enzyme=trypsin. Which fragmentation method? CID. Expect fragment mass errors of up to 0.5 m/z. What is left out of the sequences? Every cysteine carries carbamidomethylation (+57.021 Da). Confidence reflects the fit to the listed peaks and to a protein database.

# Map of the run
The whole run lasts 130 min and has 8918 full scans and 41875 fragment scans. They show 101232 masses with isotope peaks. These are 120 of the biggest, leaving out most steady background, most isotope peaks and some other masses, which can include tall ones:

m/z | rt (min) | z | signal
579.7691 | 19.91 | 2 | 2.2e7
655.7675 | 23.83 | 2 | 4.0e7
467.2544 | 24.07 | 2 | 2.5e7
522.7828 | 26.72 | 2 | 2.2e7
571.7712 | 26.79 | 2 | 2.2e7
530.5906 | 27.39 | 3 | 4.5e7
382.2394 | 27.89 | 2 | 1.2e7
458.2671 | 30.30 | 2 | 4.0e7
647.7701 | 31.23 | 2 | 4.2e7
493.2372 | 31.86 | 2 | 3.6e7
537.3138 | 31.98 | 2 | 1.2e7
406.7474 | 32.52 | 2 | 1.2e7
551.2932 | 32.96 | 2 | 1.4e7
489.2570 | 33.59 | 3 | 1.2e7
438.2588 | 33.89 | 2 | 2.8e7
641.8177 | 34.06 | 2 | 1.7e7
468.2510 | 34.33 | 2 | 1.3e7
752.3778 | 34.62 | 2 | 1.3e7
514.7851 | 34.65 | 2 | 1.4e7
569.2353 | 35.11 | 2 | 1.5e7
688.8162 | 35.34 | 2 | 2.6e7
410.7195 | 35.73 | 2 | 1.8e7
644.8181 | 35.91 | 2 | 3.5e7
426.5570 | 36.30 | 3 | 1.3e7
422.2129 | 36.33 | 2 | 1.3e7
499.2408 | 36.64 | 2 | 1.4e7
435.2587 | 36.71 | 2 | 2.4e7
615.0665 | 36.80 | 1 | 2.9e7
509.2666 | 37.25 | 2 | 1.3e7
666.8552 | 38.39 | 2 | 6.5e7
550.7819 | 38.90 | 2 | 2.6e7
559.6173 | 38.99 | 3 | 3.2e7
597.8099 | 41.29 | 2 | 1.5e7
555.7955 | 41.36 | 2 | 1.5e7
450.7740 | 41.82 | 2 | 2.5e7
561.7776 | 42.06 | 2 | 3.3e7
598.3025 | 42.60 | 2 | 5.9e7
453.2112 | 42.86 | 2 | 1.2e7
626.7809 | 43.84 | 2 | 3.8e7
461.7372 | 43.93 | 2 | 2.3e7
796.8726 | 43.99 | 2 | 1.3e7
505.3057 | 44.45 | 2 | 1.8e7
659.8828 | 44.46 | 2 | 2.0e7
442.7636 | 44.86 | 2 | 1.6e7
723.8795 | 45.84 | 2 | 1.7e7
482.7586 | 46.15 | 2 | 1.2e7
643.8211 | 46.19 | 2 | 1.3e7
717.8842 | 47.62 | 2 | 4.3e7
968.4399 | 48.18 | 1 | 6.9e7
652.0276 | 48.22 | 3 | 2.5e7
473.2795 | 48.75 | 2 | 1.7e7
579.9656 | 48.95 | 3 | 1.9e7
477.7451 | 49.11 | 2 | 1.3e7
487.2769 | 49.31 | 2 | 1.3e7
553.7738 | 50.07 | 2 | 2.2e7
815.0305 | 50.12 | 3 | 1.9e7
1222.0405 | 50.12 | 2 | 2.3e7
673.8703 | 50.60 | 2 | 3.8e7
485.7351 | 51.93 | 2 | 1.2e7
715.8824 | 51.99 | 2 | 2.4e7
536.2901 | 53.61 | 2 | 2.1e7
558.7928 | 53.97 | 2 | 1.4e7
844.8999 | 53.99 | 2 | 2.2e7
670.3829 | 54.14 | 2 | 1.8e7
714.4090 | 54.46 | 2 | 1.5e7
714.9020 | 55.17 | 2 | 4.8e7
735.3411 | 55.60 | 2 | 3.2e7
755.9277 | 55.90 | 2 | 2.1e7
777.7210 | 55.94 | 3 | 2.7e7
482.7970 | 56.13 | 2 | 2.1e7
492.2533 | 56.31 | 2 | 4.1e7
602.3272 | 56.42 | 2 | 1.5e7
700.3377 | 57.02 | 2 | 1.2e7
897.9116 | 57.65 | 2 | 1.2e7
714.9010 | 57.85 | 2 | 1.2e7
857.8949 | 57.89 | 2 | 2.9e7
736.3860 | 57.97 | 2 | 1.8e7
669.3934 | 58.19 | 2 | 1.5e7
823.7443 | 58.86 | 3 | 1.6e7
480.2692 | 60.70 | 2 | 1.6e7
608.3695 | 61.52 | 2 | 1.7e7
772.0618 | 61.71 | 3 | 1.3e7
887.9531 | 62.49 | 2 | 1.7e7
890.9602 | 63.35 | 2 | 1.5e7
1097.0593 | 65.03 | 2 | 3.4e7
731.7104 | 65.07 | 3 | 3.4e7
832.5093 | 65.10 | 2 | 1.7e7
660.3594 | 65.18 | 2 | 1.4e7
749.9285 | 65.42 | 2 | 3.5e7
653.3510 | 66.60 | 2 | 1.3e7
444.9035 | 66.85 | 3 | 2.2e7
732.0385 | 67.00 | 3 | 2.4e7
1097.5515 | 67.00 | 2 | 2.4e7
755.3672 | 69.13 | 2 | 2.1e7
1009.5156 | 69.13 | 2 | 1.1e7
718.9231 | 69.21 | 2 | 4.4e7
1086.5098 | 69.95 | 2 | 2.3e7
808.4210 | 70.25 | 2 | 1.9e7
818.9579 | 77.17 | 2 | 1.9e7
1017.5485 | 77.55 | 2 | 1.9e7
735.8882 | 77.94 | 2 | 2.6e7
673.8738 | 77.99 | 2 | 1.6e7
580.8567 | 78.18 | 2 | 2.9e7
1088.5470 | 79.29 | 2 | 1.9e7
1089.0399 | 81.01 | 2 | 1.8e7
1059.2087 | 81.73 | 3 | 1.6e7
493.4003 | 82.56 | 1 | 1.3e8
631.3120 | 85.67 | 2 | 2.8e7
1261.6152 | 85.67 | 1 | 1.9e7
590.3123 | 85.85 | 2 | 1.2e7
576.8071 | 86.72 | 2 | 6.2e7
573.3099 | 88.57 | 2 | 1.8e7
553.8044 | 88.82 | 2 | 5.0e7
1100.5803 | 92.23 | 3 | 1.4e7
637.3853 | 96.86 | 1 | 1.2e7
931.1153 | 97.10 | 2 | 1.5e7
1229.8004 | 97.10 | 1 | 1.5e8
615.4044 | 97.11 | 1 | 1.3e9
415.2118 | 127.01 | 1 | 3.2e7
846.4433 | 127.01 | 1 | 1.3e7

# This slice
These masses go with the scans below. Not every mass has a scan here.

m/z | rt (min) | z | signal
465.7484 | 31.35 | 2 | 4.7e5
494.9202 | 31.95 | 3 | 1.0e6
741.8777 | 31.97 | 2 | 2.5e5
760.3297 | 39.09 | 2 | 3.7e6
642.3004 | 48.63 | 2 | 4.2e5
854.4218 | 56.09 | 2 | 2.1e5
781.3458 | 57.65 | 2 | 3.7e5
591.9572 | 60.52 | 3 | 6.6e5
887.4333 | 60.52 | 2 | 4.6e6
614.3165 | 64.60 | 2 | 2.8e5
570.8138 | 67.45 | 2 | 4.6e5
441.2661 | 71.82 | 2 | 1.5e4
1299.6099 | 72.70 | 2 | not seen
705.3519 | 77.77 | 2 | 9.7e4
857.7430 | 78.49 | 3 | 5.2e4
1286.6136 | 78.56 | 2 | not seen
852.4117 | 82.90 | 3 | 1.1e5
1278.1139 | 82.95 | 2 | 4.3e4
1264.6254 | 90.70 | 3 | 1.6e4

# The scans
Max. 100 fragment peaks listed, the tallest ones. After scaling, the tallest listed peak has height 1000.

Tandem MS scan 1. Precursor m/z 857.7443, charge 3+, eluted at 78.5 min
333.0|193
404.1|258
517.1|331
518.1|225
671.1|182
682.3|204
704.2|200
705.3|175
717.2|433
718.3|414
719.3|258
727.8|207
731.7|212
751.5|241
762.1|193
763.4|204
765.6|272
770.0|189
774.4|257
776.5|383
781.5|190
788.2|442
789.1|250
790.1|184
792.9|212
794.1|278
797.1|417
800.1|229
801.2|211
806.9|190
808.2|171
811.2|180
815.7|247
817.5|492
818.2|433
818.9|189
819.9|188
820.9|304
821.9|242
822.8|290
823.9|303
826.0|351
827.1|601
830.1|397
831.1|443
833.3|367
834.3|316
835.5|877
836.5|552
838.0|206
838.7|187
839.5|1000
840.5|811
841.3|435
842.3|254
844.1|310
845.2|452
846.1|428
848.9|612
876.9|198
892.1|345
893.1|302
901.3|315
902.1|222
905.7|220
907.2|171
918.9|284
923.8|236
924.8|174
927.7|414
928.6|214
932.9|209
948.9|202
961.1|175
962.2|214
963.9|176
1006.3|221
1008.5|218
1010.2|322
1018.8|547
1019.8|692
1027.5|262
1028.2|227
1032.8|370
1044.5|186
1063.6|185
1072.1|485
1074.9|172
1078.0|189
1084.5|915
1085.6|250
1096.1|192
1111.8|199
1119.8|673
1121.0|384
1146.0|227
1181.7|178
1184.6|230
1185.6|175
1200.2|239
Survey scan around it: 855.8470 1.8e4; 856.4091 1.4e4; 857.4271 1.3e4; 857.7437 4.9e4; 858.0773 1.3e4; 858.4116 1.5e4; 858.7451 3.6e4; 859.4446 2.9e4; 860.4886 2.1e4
Rank 1: DTLVM[Oxidation]GADNYQTESEIASLLAEGK
Posterior probability: 90%
Peak assignments:
- y3, 333.0
- y4, 404.1
- y5, 517.1
- y8, 788.2
- y16²⁺, 876.9
- y20²⁺, 1072.1
- b7, 704.2
- b13²⁺, 727.8
- b17²⁺, 927.7
- b19²⁺, 1028.2
- b20²⁺, 1084.5
- b21²⁺, 1119.8
- b22²⁺, 1184.6
- y8 M+1, 789.1

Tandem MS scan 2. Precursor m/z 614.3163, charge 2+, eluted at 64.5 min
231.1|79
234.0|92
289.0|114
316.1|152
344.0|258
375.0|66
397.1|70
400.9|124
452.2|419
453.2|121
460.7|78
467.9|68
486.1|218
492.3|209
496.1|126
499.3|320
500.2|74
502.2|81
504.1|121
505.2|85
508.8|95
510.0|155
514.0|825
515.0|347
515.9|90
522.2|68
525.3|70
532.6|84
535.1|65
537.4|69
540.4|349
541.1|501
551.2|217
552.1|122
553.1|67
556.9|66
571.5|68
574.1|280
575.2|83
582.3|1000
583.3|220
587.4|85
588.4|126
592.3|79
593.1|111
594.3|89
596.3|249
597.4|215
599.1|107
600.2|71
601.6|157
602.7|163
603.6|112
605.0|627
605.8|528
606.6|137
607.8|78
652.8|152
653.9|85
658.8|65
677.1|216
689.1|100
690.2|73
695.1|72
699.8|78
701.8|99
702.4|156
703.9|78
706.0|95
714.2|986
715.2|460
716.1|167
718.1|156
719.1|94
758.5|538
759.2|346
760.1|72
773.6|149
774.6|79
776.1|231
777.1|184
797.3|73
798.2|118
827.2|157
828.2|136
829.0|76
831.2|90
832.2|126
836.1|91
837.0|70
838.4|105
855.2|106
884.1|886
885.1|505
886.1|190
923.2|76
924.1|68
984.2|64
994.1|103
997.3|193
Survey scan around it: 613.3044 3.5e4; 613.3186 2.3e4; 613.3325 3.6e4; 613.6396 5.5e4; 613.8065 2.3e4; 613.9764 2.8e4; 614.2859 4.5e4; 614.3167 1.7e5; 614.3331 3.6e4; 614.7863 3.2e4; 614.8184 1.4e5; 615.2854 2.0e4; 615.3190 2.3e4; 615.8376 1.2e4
Rank 1: DDIGLYVFASK
Posterior probability: 99%
Peak assignments:
- y2, 234.0
- y4, 452.2
- y5, 551.2
- y6, 714.2
- y7, 827.2
- y8, 884.1
- y9, 997.3
- y9²⁺, 499.3
- b3, 344.0
- b4, 400.9
- b5, 514.0
- b6, 677.1
- b7, 776.1
- b8, 923.2
- b9, 994.1
- b5-H2O, 496.1
- a3, 316.1
- prec-H2O²⁺, 605.0
- y4 M+1, 453.2
- b5 M+1, 515.0
- y6 M+1, 715.2
- y8 M+1, 885.1

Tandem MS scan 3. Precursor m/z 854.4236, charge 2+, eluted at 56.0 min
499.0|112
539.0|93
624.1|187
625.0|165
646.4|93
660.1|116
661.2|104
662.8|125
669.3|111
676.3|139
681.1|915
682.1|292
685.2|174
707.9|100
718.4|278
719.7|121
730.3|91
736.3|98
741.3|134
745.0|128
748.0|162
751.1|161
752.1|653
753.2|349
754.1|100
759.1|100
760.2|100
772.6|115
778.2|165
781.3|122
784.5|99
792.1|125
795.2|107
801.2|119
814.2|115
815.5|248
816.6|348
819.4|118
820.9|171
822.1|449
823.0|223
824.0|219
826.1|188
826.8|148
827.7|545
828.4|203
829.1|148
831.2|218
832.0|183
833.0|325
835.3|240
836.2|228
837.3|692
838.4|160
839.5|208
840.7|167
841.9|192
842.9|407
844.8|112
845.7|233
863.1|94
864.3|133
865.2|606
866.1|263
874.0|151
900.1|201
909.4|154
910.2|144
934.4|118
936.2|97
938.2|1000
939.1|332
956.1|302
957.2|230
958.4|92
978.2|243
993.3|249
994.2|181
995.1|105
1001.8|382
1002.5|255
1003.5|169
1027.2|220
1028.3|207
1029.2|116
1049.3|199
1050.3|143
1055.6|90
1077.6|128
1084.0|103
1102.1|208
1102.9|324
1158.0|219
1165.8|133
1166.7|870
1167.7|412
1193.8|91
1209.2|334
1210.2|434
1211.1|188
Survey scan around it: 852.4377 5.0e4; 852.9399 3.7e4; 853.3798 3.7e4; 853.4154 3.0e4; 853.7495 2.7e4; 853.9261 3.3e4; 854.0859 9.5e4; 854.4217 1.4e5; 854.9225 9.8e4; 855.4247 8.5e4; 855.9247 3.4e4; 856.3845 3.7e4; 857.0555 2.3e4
Rank 1: VGDQVCALLAGGGYAEK
Posterior probability: 90%
Peak assignments:
- y6, 624.1
- y7, 681.1
- y8, 752.1
- y9, 865.2
- y10, 978.2
- y11, 1049.3
- y12, 1209.2
- b5, 499.0
- b9, 956.1
- y7 M+1, 682.1
- y8 M+1, 753.2
- y9 M+1, 866.1
- b9 M+1, 957.2
- y11 M+1, 1050.3

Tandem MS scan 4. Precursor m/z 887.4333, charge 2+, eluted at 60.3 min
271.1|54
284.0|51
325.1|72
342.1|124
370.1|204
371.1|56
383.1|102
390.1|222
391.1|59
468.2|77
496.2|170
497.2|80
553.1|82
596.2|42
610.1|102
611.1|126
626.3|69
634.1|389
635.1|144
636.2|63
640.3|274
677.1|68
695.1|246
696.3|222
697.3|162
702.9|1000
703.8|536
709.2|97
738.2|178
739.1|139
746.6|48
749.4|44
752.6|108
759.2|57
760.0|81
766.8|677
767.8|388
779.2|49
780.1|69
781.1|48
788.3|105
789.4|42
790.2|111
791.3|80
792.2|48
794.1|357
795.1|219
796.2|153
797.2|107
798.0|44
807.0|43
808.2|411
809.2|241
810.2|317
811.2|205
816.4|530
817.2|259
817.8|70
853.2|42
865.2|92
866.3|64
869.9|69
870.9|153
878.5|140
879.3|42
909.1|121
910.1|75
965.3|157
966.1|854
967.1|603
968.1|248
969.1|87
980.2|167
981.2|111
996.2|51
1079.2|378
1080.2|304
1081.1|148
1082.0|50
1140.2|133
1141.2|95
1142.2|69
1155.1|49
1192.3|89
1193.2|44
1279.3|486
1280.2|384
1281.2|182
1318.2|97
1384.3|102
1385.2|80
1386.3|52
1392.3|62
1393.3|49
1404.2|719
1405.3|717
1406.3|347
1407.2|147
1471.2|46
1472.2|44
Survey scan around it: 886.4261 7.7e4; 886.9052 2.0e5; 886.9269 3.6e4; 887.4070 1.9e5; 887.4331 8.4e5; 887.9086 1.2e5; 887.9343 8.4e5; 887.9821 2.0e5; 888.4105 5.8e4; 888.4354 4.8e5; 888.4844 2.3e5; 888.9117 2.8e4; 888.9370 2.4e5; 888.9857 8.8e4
Rank 1: AAVGAPDILGDCPFSQR
Posterior probability: 99%
Peak assignments:
- y3, 390.1
- y5, 634.1
- y6, 794.1
- y7, 909.1
- y8, 966.1
- y9, 1079.2
- y10, 1192.3
- y12, 1404.2
- y12²⁺, 702.9
- y13²⁺, 738.2
- y14²⁺, 766.8
- y15²⁺, 816.4
- b5, 370.1
- b8, 695.1
- b9, 808.2
- b10, 865.2
- b11, 980.2
- b12, 1140.2
- b14, 1384.3
- b8-H2O, 677.1
- b9-H2O, 790.2
- a4, 271.1
- a5, 342.1
- a9, 780.1
- prec-H2O²⁺, 878.5
- b5 M+1, 371.1
- y3 M+1, 391.1
- y5 M+1, 635.1
- y6 M+1, 795.1
- b9 M+1, 809.2
- b10 M+1, 866.3
- y7 M+1, 910.1
- y8 M+1, 967.1
- b11 M+1, 981.2
- y9 M+1, 1080.2
- b12 M+1, 1141.2
- y10 M+1, 1193.2
- b14 M+1, 1385.2
- y12 M+1, 1405.3

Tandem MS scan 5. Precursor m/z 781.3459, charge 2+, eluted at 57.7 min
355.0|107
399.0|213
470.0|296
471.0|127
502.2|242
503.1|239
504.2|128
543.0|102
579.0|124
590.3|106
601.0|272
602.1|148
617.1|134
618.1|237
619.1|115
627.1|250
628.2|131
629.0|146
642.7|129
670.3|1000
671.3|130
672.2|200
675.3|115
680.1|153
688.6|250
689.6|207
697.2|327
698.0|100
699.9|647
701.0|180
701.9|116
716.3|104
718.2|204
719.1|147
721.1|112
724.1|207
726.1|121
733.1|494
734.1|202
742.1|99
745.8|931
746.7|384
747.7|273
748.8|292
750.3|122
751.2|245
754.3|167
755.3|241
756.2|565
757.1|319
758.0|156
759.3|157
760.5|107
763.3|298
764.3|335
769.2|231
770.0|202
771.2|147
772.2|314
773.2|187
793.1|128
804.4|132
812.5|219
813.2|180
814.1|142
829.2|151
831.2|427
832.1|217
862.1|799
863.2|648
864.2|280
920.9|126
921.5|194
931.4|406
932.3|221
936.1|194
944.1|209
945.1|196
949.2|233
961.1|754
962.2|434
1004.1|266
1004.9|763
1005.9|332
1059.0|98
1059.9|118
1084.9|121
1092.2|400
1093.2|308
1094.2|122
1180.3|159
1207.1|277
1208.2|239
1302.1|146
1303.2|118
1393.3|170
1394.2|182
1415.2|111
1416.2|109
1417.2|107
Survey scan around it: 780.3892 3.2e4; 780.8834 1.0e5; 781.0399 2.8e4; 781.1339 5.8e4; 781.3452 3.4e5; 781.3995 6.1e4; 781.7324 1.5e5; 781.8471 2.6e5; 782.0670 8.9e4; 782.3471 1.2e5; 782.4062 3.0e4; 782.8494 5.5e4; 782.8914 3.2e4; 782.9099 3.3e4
Rank 1: APWDMVEDDNEIK
Posterior probability: 99%
Peak assignments:
- y5, 618.1
- y6, 733.1
- y7, 862.1
- y8, 961.1
- y9, 1092.2
- y11, 1393.3
- y11²⁺, 697.2
- y12²⁺, 745.8
- b3, 355.0
- b4, 470.0
- b5, 601.0
- b6, 699.9
- b8, 944.1
- b11, 1302.1
- b12, 1415.2
- prec-H2O²⁺, 772.2
- b4 M+1, 471.0
- y5 M+1, 619.1
- b6 M+1, 701.0
- y6 M+1, 734.1
- y8 M+1, 962.2
- y9 M+1, 1093.2
- b11 M+1, 1303.2
- y11 M+1, 1394.2
- b12 M+1, 1416.2

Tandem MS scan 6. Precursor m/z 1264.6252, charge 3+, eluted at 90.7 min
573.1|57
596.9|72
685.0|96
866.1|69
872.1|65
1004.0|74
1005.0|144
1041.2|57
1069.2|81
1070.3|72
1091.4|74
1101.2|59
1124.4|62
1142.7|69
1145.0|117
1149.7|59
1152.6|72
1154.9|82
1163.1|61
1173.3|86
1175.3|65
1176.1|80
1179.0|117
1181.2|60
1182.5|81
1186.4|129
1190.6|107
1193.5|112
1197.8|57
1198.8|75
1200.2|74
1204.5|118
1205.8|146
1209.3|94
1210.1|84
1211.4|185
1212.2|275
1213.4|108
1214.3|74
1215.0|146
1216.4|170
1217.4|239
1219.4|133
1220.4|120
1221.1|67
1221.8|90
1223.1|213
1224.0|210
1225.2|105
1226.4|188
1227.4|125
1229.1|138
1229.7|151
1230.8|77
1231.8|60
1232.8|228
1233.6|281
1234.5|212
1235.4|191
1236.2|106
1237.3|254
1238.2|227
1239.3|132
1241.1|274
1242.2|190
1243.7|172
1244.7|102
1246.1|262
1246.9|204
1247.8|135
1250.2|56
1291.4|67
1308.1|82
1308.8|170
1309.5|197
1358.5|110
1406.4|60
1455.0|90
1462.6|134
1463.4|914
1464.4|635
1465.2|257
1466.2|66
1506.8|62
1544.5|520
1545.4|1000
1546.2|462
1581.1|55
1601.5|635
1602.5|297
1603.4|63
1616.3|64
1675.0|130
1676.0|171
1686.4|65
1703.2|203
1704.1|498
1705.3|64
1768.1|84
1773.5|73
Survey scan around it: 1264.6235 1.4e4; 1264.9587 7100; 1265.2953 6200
Rank 1: ASVGAGFIYPLVGTMSTMPGLPTRPCFYDIDLDTK at M+1
Posterior probability: 65%
Other possibilities: none of these (confidence 35%)
Peak assignments:
- y17²⁺, 1005.0
- y21²⁺, 1229.7
- y23²⁺, 1308.8
- y24²⁺, 1358.5
- y26²⁺, 1463.4
- y28²⁺, 1601.5
- y29²⁺, 1675.0
- y32³⁺, 1179.0
- b13, 1232.8
- b29²⁺, 1544.5

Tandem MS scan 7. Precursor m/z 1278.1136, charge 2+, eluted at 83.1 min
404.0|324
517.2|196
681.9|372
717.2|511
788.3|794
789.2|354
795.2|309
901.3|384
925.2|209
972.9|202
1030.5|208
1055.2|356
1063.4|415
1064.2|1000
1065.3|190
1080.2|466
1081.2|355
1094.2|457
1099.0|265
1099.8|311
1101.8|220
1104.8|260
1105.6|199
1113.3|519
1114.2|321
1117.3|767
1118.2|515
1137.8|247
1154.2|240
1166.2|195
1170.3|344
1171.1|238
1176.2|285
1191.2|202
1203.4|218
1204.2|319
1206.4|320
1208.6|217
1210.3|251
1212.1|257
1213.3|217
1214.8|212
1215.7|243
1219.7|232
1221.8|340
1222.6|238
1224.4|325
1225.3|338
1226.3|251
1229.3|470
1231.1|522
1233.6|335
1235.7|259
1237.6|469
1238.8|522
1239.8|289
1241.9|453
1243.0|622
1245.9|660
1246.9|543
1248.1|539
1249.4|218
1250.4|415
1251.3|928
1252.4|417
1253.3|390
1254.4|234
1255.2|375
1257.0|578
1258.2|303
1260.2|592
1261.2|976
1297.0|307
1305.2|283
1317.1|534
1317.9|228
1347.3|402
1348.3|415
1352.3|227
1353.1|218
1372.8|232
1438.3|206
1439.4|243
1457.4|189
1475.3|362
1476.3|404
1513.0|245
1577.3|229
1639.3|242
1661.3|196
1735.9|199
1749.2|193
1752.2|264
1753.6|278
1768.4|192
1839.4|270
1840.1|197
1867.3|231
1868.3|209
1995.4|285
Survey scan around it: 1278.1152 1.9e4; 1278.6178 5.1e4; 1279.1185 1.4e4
Against scan 1, this peptide measures about 16.00 Da lighter. The peaks in common include that scan's y4, y5 and y8.
Rank 1: DTLVMGADNYQTESEIASLLAEGK
Posterior probability: 99%
Peak assignments:
- y4, 404.0
- y5, 517.2
- y7, 717.2
- y8, 788.3
- y9, 901.3
- y10, 1030.5
- y11, 1117.3
- y13, 1347.3
- y21²⁺, 1113.3
- y22²⁺, 1170.3
- b10, 1080.2
- b11, 1208.6
- b13, 1438.3
- b11-NH3, 1191.2
- y8 M+1, 789.2
- b10 M+1, 1081.2
- y11 M+1, 1118.2
- y13 M+1, 1348.3

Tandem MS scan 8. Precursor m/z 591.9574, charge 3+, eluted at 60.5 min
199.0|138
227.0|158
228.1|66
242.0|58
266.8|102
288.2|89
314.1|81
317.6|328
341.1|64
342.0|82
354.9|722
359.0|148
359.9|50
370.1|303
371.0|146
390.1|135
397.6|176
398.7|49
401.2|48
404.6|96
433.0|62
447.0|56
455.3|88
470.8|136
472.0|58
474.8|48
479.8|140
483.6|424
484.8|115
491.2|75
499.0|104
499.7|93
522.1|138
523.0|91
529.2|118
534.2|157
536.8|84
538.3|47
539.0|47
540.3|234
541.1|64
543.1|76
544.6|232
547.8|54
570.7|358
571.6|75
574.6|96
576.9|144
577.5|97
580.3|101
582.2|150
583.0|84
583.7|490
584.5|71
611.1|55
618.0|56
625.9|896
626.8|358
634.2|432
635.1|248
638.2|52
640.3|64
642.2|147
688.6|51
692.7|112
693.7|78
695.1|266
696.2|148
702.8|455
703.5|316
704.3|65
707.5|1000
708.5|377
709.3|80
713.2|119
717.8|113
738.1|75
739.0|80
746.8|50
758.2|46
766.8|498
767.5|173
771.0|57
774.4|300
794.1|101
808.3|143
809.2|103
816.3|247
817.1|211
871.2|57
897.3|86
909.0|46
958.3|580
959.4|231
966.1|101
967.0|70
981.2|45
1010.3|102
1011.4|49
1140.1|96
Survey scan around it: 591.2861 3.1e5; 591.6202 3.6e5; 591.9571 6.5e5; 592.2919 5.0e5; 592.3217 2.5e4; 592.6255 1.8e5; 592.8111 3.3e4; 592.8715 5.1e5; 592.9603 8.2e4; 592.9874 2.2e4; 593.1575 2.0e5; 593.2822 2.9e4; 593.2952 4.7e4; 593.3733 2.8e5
Same neutral mass as scan 4, at another charge and at about the same time. Shared peaks include that scan's b9, y3, y5, y6, y8, y12²⁺, y14²⁺ and y15²⁺.
Rank 1: AAVGAPDILGDCPFSQR
Posterior probability: 99%
Peak assignments:
- y3, 390.1
- y5, 634.2
- y5²⁺, 317.6
- y6, 794.1
- y6²⁺, 397.6
- y7²⁺, 455.3
- y8, 966.1
- y8²⁺, 483.6
- y9²⁺, 540.3
- y12²⁺, 702.8
- y14²⁺, 766.8
- y15²⁺, 816.3
- b3, 242.0
- b5, 370.1
- b7, 582.2
- b8, 695.1
- b9, 808.3
- b9²⁺, 404.6
- b12²⁺, 570.7
- b14²⁺, 692.7
- b8 M+1, 696.2
- y8 M+1, 967.0

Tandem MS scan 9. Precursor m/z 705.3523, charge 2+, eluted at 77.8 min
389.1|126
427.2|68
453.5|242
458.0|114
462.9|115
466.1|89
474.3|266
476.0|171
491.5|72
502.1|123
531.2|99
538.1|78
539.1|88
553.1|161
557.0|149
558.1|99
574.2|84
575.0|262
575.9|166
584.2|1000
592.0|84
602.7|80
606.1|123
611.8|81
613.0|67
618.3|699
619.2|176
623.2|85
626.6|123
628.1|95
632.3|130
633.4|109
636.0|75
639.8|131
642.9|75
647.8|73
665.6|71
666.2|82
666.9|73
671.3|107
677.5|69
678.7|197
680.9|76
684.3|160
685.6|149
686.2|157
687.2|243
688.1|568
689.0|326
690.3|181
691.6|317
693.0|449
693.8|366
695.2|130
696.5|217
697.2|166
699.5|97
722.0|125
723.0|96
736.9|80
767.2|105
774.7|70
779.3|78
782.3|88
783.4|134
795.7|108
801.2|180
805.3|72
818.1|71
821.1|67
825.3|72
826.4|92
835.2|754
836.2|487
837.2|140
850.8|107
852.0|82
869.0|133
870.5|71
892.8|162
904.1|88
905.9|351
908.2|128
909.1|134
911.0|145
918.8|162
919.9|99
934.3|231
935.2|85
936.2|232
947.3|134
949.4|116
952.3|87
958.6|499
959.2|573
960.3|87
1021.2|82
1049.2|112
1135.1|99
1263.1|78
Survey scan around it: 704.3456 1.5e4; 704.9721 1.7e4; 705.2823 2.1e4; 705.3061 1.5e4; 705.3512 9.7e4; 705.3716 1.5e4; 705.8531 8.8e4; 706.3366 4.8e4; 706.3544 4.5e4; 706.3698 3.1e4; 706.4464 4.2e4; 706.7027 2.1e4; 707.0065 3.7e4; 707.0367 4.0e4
Rank 1: SSWDVFGEILEK
Posterior probability: 99%
Peak assignments:
- y3, 389.1
- y4, 502.1
- y6, 688.1
- y7, 835.2
- y8, 934.3
- y9, 1049.2
- y10²⁺, 618.3
- b4, 476.0
- b5, 575.0
- b7, 779.3
- b8, 908.2
- b4-H2O, 458.0
- b5-H2O, 557.0
- prec-H2O²⁺, 696.5
- y6 M+1, 689.0
- y7 M+1, 836.2
- y8 M+1, 935.2

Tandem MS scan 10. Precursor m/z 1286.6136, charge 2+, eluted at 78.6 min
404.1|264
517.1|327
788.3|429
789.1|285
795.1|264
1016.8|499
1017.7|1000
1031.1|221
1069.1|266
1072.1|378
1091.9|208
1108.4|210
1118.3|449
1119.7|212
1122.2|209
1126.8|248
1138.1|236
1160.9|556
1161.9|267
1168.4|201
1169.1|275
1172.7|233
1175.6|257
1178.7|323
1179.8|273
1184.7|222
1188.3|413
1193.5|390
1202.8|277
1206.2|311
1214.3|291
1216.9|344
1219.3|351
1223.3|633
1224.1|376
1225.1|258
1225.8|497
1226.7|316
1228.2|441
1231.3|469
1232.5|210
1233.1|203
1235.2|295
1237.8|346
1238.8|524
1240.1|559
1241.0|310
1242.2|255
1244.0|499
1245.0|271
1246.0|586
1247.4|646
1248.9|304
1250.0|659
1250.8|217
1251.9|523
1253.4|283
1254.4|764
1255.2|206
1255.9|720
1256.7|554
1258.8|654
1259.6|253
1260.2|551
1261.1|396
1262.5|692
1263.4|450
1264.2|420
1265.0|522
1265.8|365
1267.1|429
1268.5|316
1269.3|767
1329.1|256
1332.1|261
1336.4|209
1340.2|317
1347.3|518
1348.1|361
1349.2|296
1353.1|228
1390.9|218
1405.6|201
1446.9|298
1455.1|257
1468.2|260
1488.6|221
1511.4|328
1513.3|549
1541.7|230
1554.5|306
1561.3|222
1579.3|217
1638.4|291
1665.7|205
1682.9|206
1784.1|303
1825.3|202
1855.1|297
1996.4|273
Rank 1: DTLVM[Oxidation]GADNYQTESEIASLLAEGK at M+1
Posterior probability: 50%
Other possibilities: none of these (confidence 50%)
Peak assignments:
- y4, 404.1
- y5, 517.1
- y8, 788.3
- y20²⁺, 1072.1
- b14, 1541.7
- y8 M+1, 789.1

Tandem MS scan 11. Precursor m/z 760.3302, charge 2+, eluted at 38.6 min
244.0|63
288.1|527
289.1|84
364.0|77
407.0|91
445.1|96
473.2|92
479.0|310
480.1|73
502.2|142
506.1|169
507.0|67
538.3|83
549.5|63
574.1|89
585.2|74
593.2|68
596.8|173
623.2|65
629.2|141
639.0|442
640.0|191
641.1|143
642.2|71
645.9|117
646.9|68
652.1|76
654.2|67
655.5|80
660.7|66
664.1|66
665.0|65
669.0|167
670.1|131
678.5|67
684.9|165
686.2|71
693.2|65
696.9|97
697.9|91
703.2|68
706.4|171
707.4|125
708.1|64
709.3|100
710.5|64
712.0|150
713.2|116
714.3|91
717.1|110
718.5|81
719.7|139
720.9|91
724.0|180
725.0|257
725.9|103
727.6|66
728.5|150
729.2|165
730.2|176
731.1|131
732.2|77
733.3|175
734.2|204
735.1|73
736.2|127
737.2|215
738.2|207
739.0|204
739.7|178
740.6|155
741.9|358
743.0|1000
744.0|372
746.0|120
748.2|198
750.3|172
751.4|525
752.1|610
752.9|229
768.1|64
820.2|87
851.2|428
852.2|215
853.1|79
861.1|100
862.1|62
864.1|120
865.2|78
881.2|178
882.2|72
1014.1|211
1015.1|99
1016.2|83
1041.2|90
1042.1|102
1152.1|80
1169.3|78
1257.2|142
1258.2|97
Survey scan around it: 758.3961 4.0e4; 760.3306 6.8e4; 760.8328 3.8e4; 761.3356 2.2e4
Rank 1: YVNEYVICN[Deamidated]GCK
Posterior probability: 98%
Peak assignments:
- y3, 364.0
- y4, 479.0
- y5, 639.0
- y6, 752.1
- y7, 851.2
- y10, 1257.2
- y10²⁺, 629.2
- y11²⁺, 678.5
- b4, 506.1
- b5, 669.0
- b6, 768.1
- b7, 881.2
- b5-NH3, 652.1
- prec-H2O²⁺, 751.4
- y4 M+1, 480.1
- b4 M+1, 507.0
- y5 M+1, 640.0
- y7 M+1, 852.2
- b7 M+1, 882.2
- y10 M+1, 1258.2

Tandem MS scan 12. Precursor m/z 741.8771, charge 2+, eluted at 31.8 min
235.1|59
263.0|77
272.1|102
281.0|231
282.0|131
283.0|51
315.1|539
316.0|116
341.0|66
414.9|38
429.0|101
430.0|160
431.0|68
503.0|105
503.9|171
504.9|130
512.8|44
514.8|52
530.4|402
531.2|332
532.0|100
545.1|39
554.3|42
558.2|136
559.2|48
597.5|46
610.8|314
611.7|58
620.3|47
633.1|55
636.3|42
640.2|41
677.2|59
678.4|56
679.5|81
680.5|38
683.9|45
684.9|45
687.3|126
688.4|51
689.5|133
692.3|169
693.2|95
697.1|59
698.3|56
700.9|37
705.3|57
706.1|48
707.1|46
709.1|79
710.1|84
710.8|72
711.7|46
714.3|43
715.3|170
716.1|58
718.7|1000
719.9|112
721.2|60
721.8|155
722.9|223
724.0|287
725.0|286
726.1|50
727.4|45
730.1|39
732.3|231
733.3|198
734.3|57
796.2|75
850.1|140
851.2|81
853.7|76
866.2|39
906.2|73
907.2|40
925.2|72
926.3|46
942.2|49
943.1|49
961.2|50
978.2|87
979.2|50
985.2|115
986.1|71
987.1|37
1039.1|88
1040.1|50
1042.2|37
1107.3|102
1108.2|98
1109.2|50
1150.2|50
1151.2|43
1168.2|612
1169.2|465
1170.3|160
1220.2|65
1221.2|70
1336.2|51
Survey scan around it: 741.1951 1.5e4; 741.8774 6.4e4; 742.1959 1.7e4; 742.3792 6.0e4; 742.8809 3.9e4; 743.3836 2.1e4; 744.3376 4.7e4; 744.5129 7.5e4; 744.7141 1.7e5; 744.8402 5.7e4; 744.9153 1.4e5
Rank 1: VYIEQYEKDPAK
Posterior probability: 99%
Peak assignments:
- y3, 315.1
- y4, 430.0
- y5, 558.2
- y6, 687.3
- y7, 850.1
- y8, 978.2
- y9, 1107.3
- y10²⁺, 610.8
- y11²⁺, 692.3
- b2, 263.0
- b5, 633.1
- b6, 796.2
- b7, 925.2
- b9, 1168.2
- y8-NH3, 961.2
- a2, 235.1
- y5 M+1, 559.2
- y6 M+1, 688.4
- y7 M+1, 851.2
- b7 M+1, 926.3
- y8 M+1, 979.2
- b9 M+1, 1169.2

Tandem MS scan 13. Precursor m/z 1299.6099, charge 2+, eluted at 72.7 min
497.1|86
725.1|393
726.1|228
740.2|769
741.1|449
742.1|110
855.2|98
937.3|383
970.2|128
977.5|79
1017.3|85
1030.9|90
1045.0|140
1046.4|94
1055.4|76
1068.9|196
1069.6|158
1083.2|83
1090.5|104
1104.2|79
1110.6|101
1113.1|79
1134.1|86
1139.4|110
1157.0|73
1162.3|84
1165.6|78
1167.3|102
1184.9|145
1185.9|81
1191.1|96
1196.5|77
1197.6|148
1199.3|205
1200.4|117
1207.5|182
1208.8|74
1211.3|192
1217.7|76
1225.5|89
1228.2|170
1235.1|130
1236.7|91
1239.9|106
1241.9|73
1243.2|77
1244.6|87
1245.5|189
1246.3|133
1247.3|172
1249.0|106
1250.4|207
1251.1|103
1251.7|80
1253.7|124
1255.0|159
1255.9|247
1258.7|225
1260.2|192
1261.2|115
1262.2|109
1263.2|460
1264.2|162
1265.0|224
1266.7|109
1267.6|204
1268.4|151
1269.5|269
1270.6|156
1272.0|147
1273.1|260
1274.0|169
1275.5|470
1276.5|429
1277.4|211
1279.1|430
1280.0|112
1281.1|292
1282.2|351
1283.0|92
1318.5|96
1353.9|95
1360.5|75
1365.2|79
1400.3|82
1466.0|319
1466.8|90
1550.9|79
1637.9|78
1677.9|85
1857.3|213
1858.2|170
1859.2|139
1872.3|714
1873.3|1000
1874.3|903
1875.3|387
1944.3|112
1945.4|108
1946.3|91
Rank 1: EAPITAAAPPSDFMDIDDPPELER at M+1
Posterior probability: 45%
Other possibilities: none of these (confidence 55%)
Peak assignments:
- y6, 740.2
- y7, 855.2
- y8, 970.2
- y9, 1083.2
- y16²⁺, 937.3
- b8, 725.1
- b13-H2O, 1250.4
- b8 M+1, 726.1
- y6 M+1, 741.1

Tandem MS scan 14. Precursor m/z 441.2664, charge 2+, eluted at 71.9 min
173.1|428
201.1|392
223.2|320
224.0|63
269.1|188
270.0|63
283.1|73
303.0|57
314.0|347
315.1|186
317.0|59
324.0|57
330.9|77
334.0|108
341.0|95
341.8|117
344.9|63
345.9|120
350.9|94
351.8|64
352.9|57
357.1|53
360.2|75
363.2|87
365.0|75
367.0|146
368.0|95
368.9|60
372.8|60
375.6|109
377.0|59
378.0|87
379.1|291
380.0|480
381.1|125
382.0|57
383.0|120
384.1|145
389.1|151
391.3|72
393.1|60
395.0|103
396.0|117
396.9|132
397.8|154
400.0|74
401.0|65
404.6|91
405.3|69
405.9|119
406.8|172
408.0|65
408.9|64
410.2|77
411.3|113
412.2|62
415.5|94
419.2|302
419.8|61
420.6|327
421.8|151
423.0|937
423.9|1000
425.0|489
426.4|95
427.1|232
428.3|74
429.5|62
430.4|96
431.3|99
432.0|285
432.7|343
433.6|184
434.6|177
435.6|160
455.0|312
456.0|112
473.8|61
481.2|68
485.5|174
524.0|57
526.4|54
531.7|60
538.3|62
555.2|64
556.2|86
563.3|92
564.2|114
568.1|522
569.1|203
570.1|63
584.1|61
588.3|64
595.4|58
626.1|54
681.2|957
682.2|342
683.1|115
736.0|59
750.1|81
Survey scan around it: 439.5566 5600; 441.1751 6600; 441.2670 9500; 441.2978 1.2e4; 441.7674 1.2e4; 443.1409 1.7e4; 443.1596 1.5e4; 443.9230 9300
Rank 1: SLILWHL
Posterior probability: 10%
Other possibilities: SLLIWHI (confidence 10%); SILLWHI (confidence 10%); SLLLWHI (confidence 10%); none of these (confidence 60%)
Peak assignments for the first candidate:
- y2, 269.1
- y3, 455.0
- y4, 568.1
- y5, 681.2
- y5²⁺, 341.0
- y6²⁺, 397.8
- b2, 201.1
- b3, 314.0
- b4, 427.1
- a2, 173.1
- b4 M+1, 428.3
- y3 M+1, 456.0
- y4 M+1, 569.1
- y5 M+1, 682.2

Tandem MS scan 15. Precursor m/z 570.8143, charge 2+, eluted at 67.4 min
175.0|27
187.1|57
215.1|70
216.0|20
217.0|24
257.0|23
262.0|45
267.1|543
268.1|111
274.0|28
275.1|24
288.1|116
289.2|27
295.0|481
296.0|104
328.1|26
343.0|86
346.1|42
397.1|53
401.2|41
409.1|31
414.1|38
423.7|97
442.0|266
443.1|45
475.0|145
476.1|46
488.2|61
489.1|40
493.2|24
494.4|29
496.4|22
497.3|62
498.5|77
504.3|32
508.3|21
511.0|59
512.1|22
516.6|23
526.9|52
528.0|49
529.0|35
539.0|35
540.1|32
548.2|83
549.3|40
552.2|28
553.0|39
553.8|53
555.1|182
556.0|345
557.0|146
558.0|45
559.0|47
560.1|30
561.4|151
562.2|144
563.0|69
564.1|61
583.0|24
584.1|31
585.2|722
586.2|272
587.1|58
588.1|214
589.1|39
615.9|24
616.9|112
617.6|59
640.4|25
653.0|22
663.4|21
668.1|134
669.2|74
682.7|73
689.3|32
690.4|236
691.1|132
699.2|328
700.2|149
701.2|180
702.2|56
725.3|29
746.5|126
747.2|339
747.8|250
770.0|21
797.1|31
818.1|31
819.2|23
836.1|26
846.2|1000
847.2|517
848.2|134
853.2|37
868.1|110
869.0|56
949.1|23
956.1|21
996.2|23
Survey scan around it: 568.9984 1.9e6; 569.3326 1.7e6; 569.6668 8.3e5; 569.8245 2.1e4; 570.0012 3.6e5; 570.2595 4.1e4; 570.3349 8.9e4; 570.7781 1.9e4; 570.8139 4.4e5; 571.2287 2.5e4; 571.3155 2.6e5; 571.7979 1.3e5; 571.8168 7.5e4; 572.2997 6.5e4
Rank 1: FFFNPSIIR
Posterior probability: 99%
Peak assignments:
- y1, 175.0
- y2, 288.1
- y3, 401.2
- y4, 488.2
- y5, 585.2
- y6, 699.2
- y7, 846.2
- y7²⁺, 423.7
- b2, 295.0
- b3, 442.0
- b4, 556.0
- b7, 853.2
- a2, 267.1
- a3, 414.1
- b3 M+1, 443.1
- b4 M+1, 557.0
- y5 M+1, 586.2
- y6 M+1, 700.2
- y7 M+1, 847.2

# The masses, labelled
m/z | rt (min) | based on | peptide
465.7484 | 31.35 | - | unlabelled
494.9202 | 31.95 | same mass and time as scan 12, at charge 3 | VYIEQYEKDPAK
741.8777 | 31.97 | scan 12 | VYIEQYEKDPAK
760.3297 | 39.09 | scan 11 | YVNEYVICN[Deamidated]GCK
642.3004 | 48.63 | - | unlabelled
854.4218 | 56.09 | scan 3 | VGDQVCALLAGGGYAEK
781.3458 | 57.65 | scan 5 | APWDMVEDDNEIK
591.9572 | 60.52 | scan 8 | AAVGAPDILGDCPFSQR
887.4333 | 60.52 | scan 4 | AAVGAPDILGDCPFSQR
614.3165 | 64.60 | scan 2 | DDIGLYVFASK
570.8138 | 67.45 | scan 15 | FFFNPSIIR
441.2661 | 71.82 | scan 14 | SLILWHL (only a guess)
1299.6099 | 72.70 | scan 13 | EAPITAAAPPSDFMDIDDPPELER at M+1 (only a guess)
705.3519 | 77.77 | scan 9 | SSWDVFGEILEK
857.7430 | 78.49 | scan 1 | DTLVM[Oxidation]GADNYQTESEIASLLAEGK
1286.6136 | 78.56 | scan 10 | DTLVM[Oxidation]GADNYQTESEIASLLAEGK at M+1 (only a guess)
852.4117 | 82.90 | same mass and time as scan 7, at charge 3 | DTLVMGADNYQTESEIASLLAEGK
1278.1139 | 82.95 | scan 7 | DTLVMGADNYQTESEIASLLAEGK
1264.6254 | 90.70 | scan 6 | ASVGAGFIYPLVGTMSTMPGLPTRPCFYDIDLDTK at M+1 (uncertain)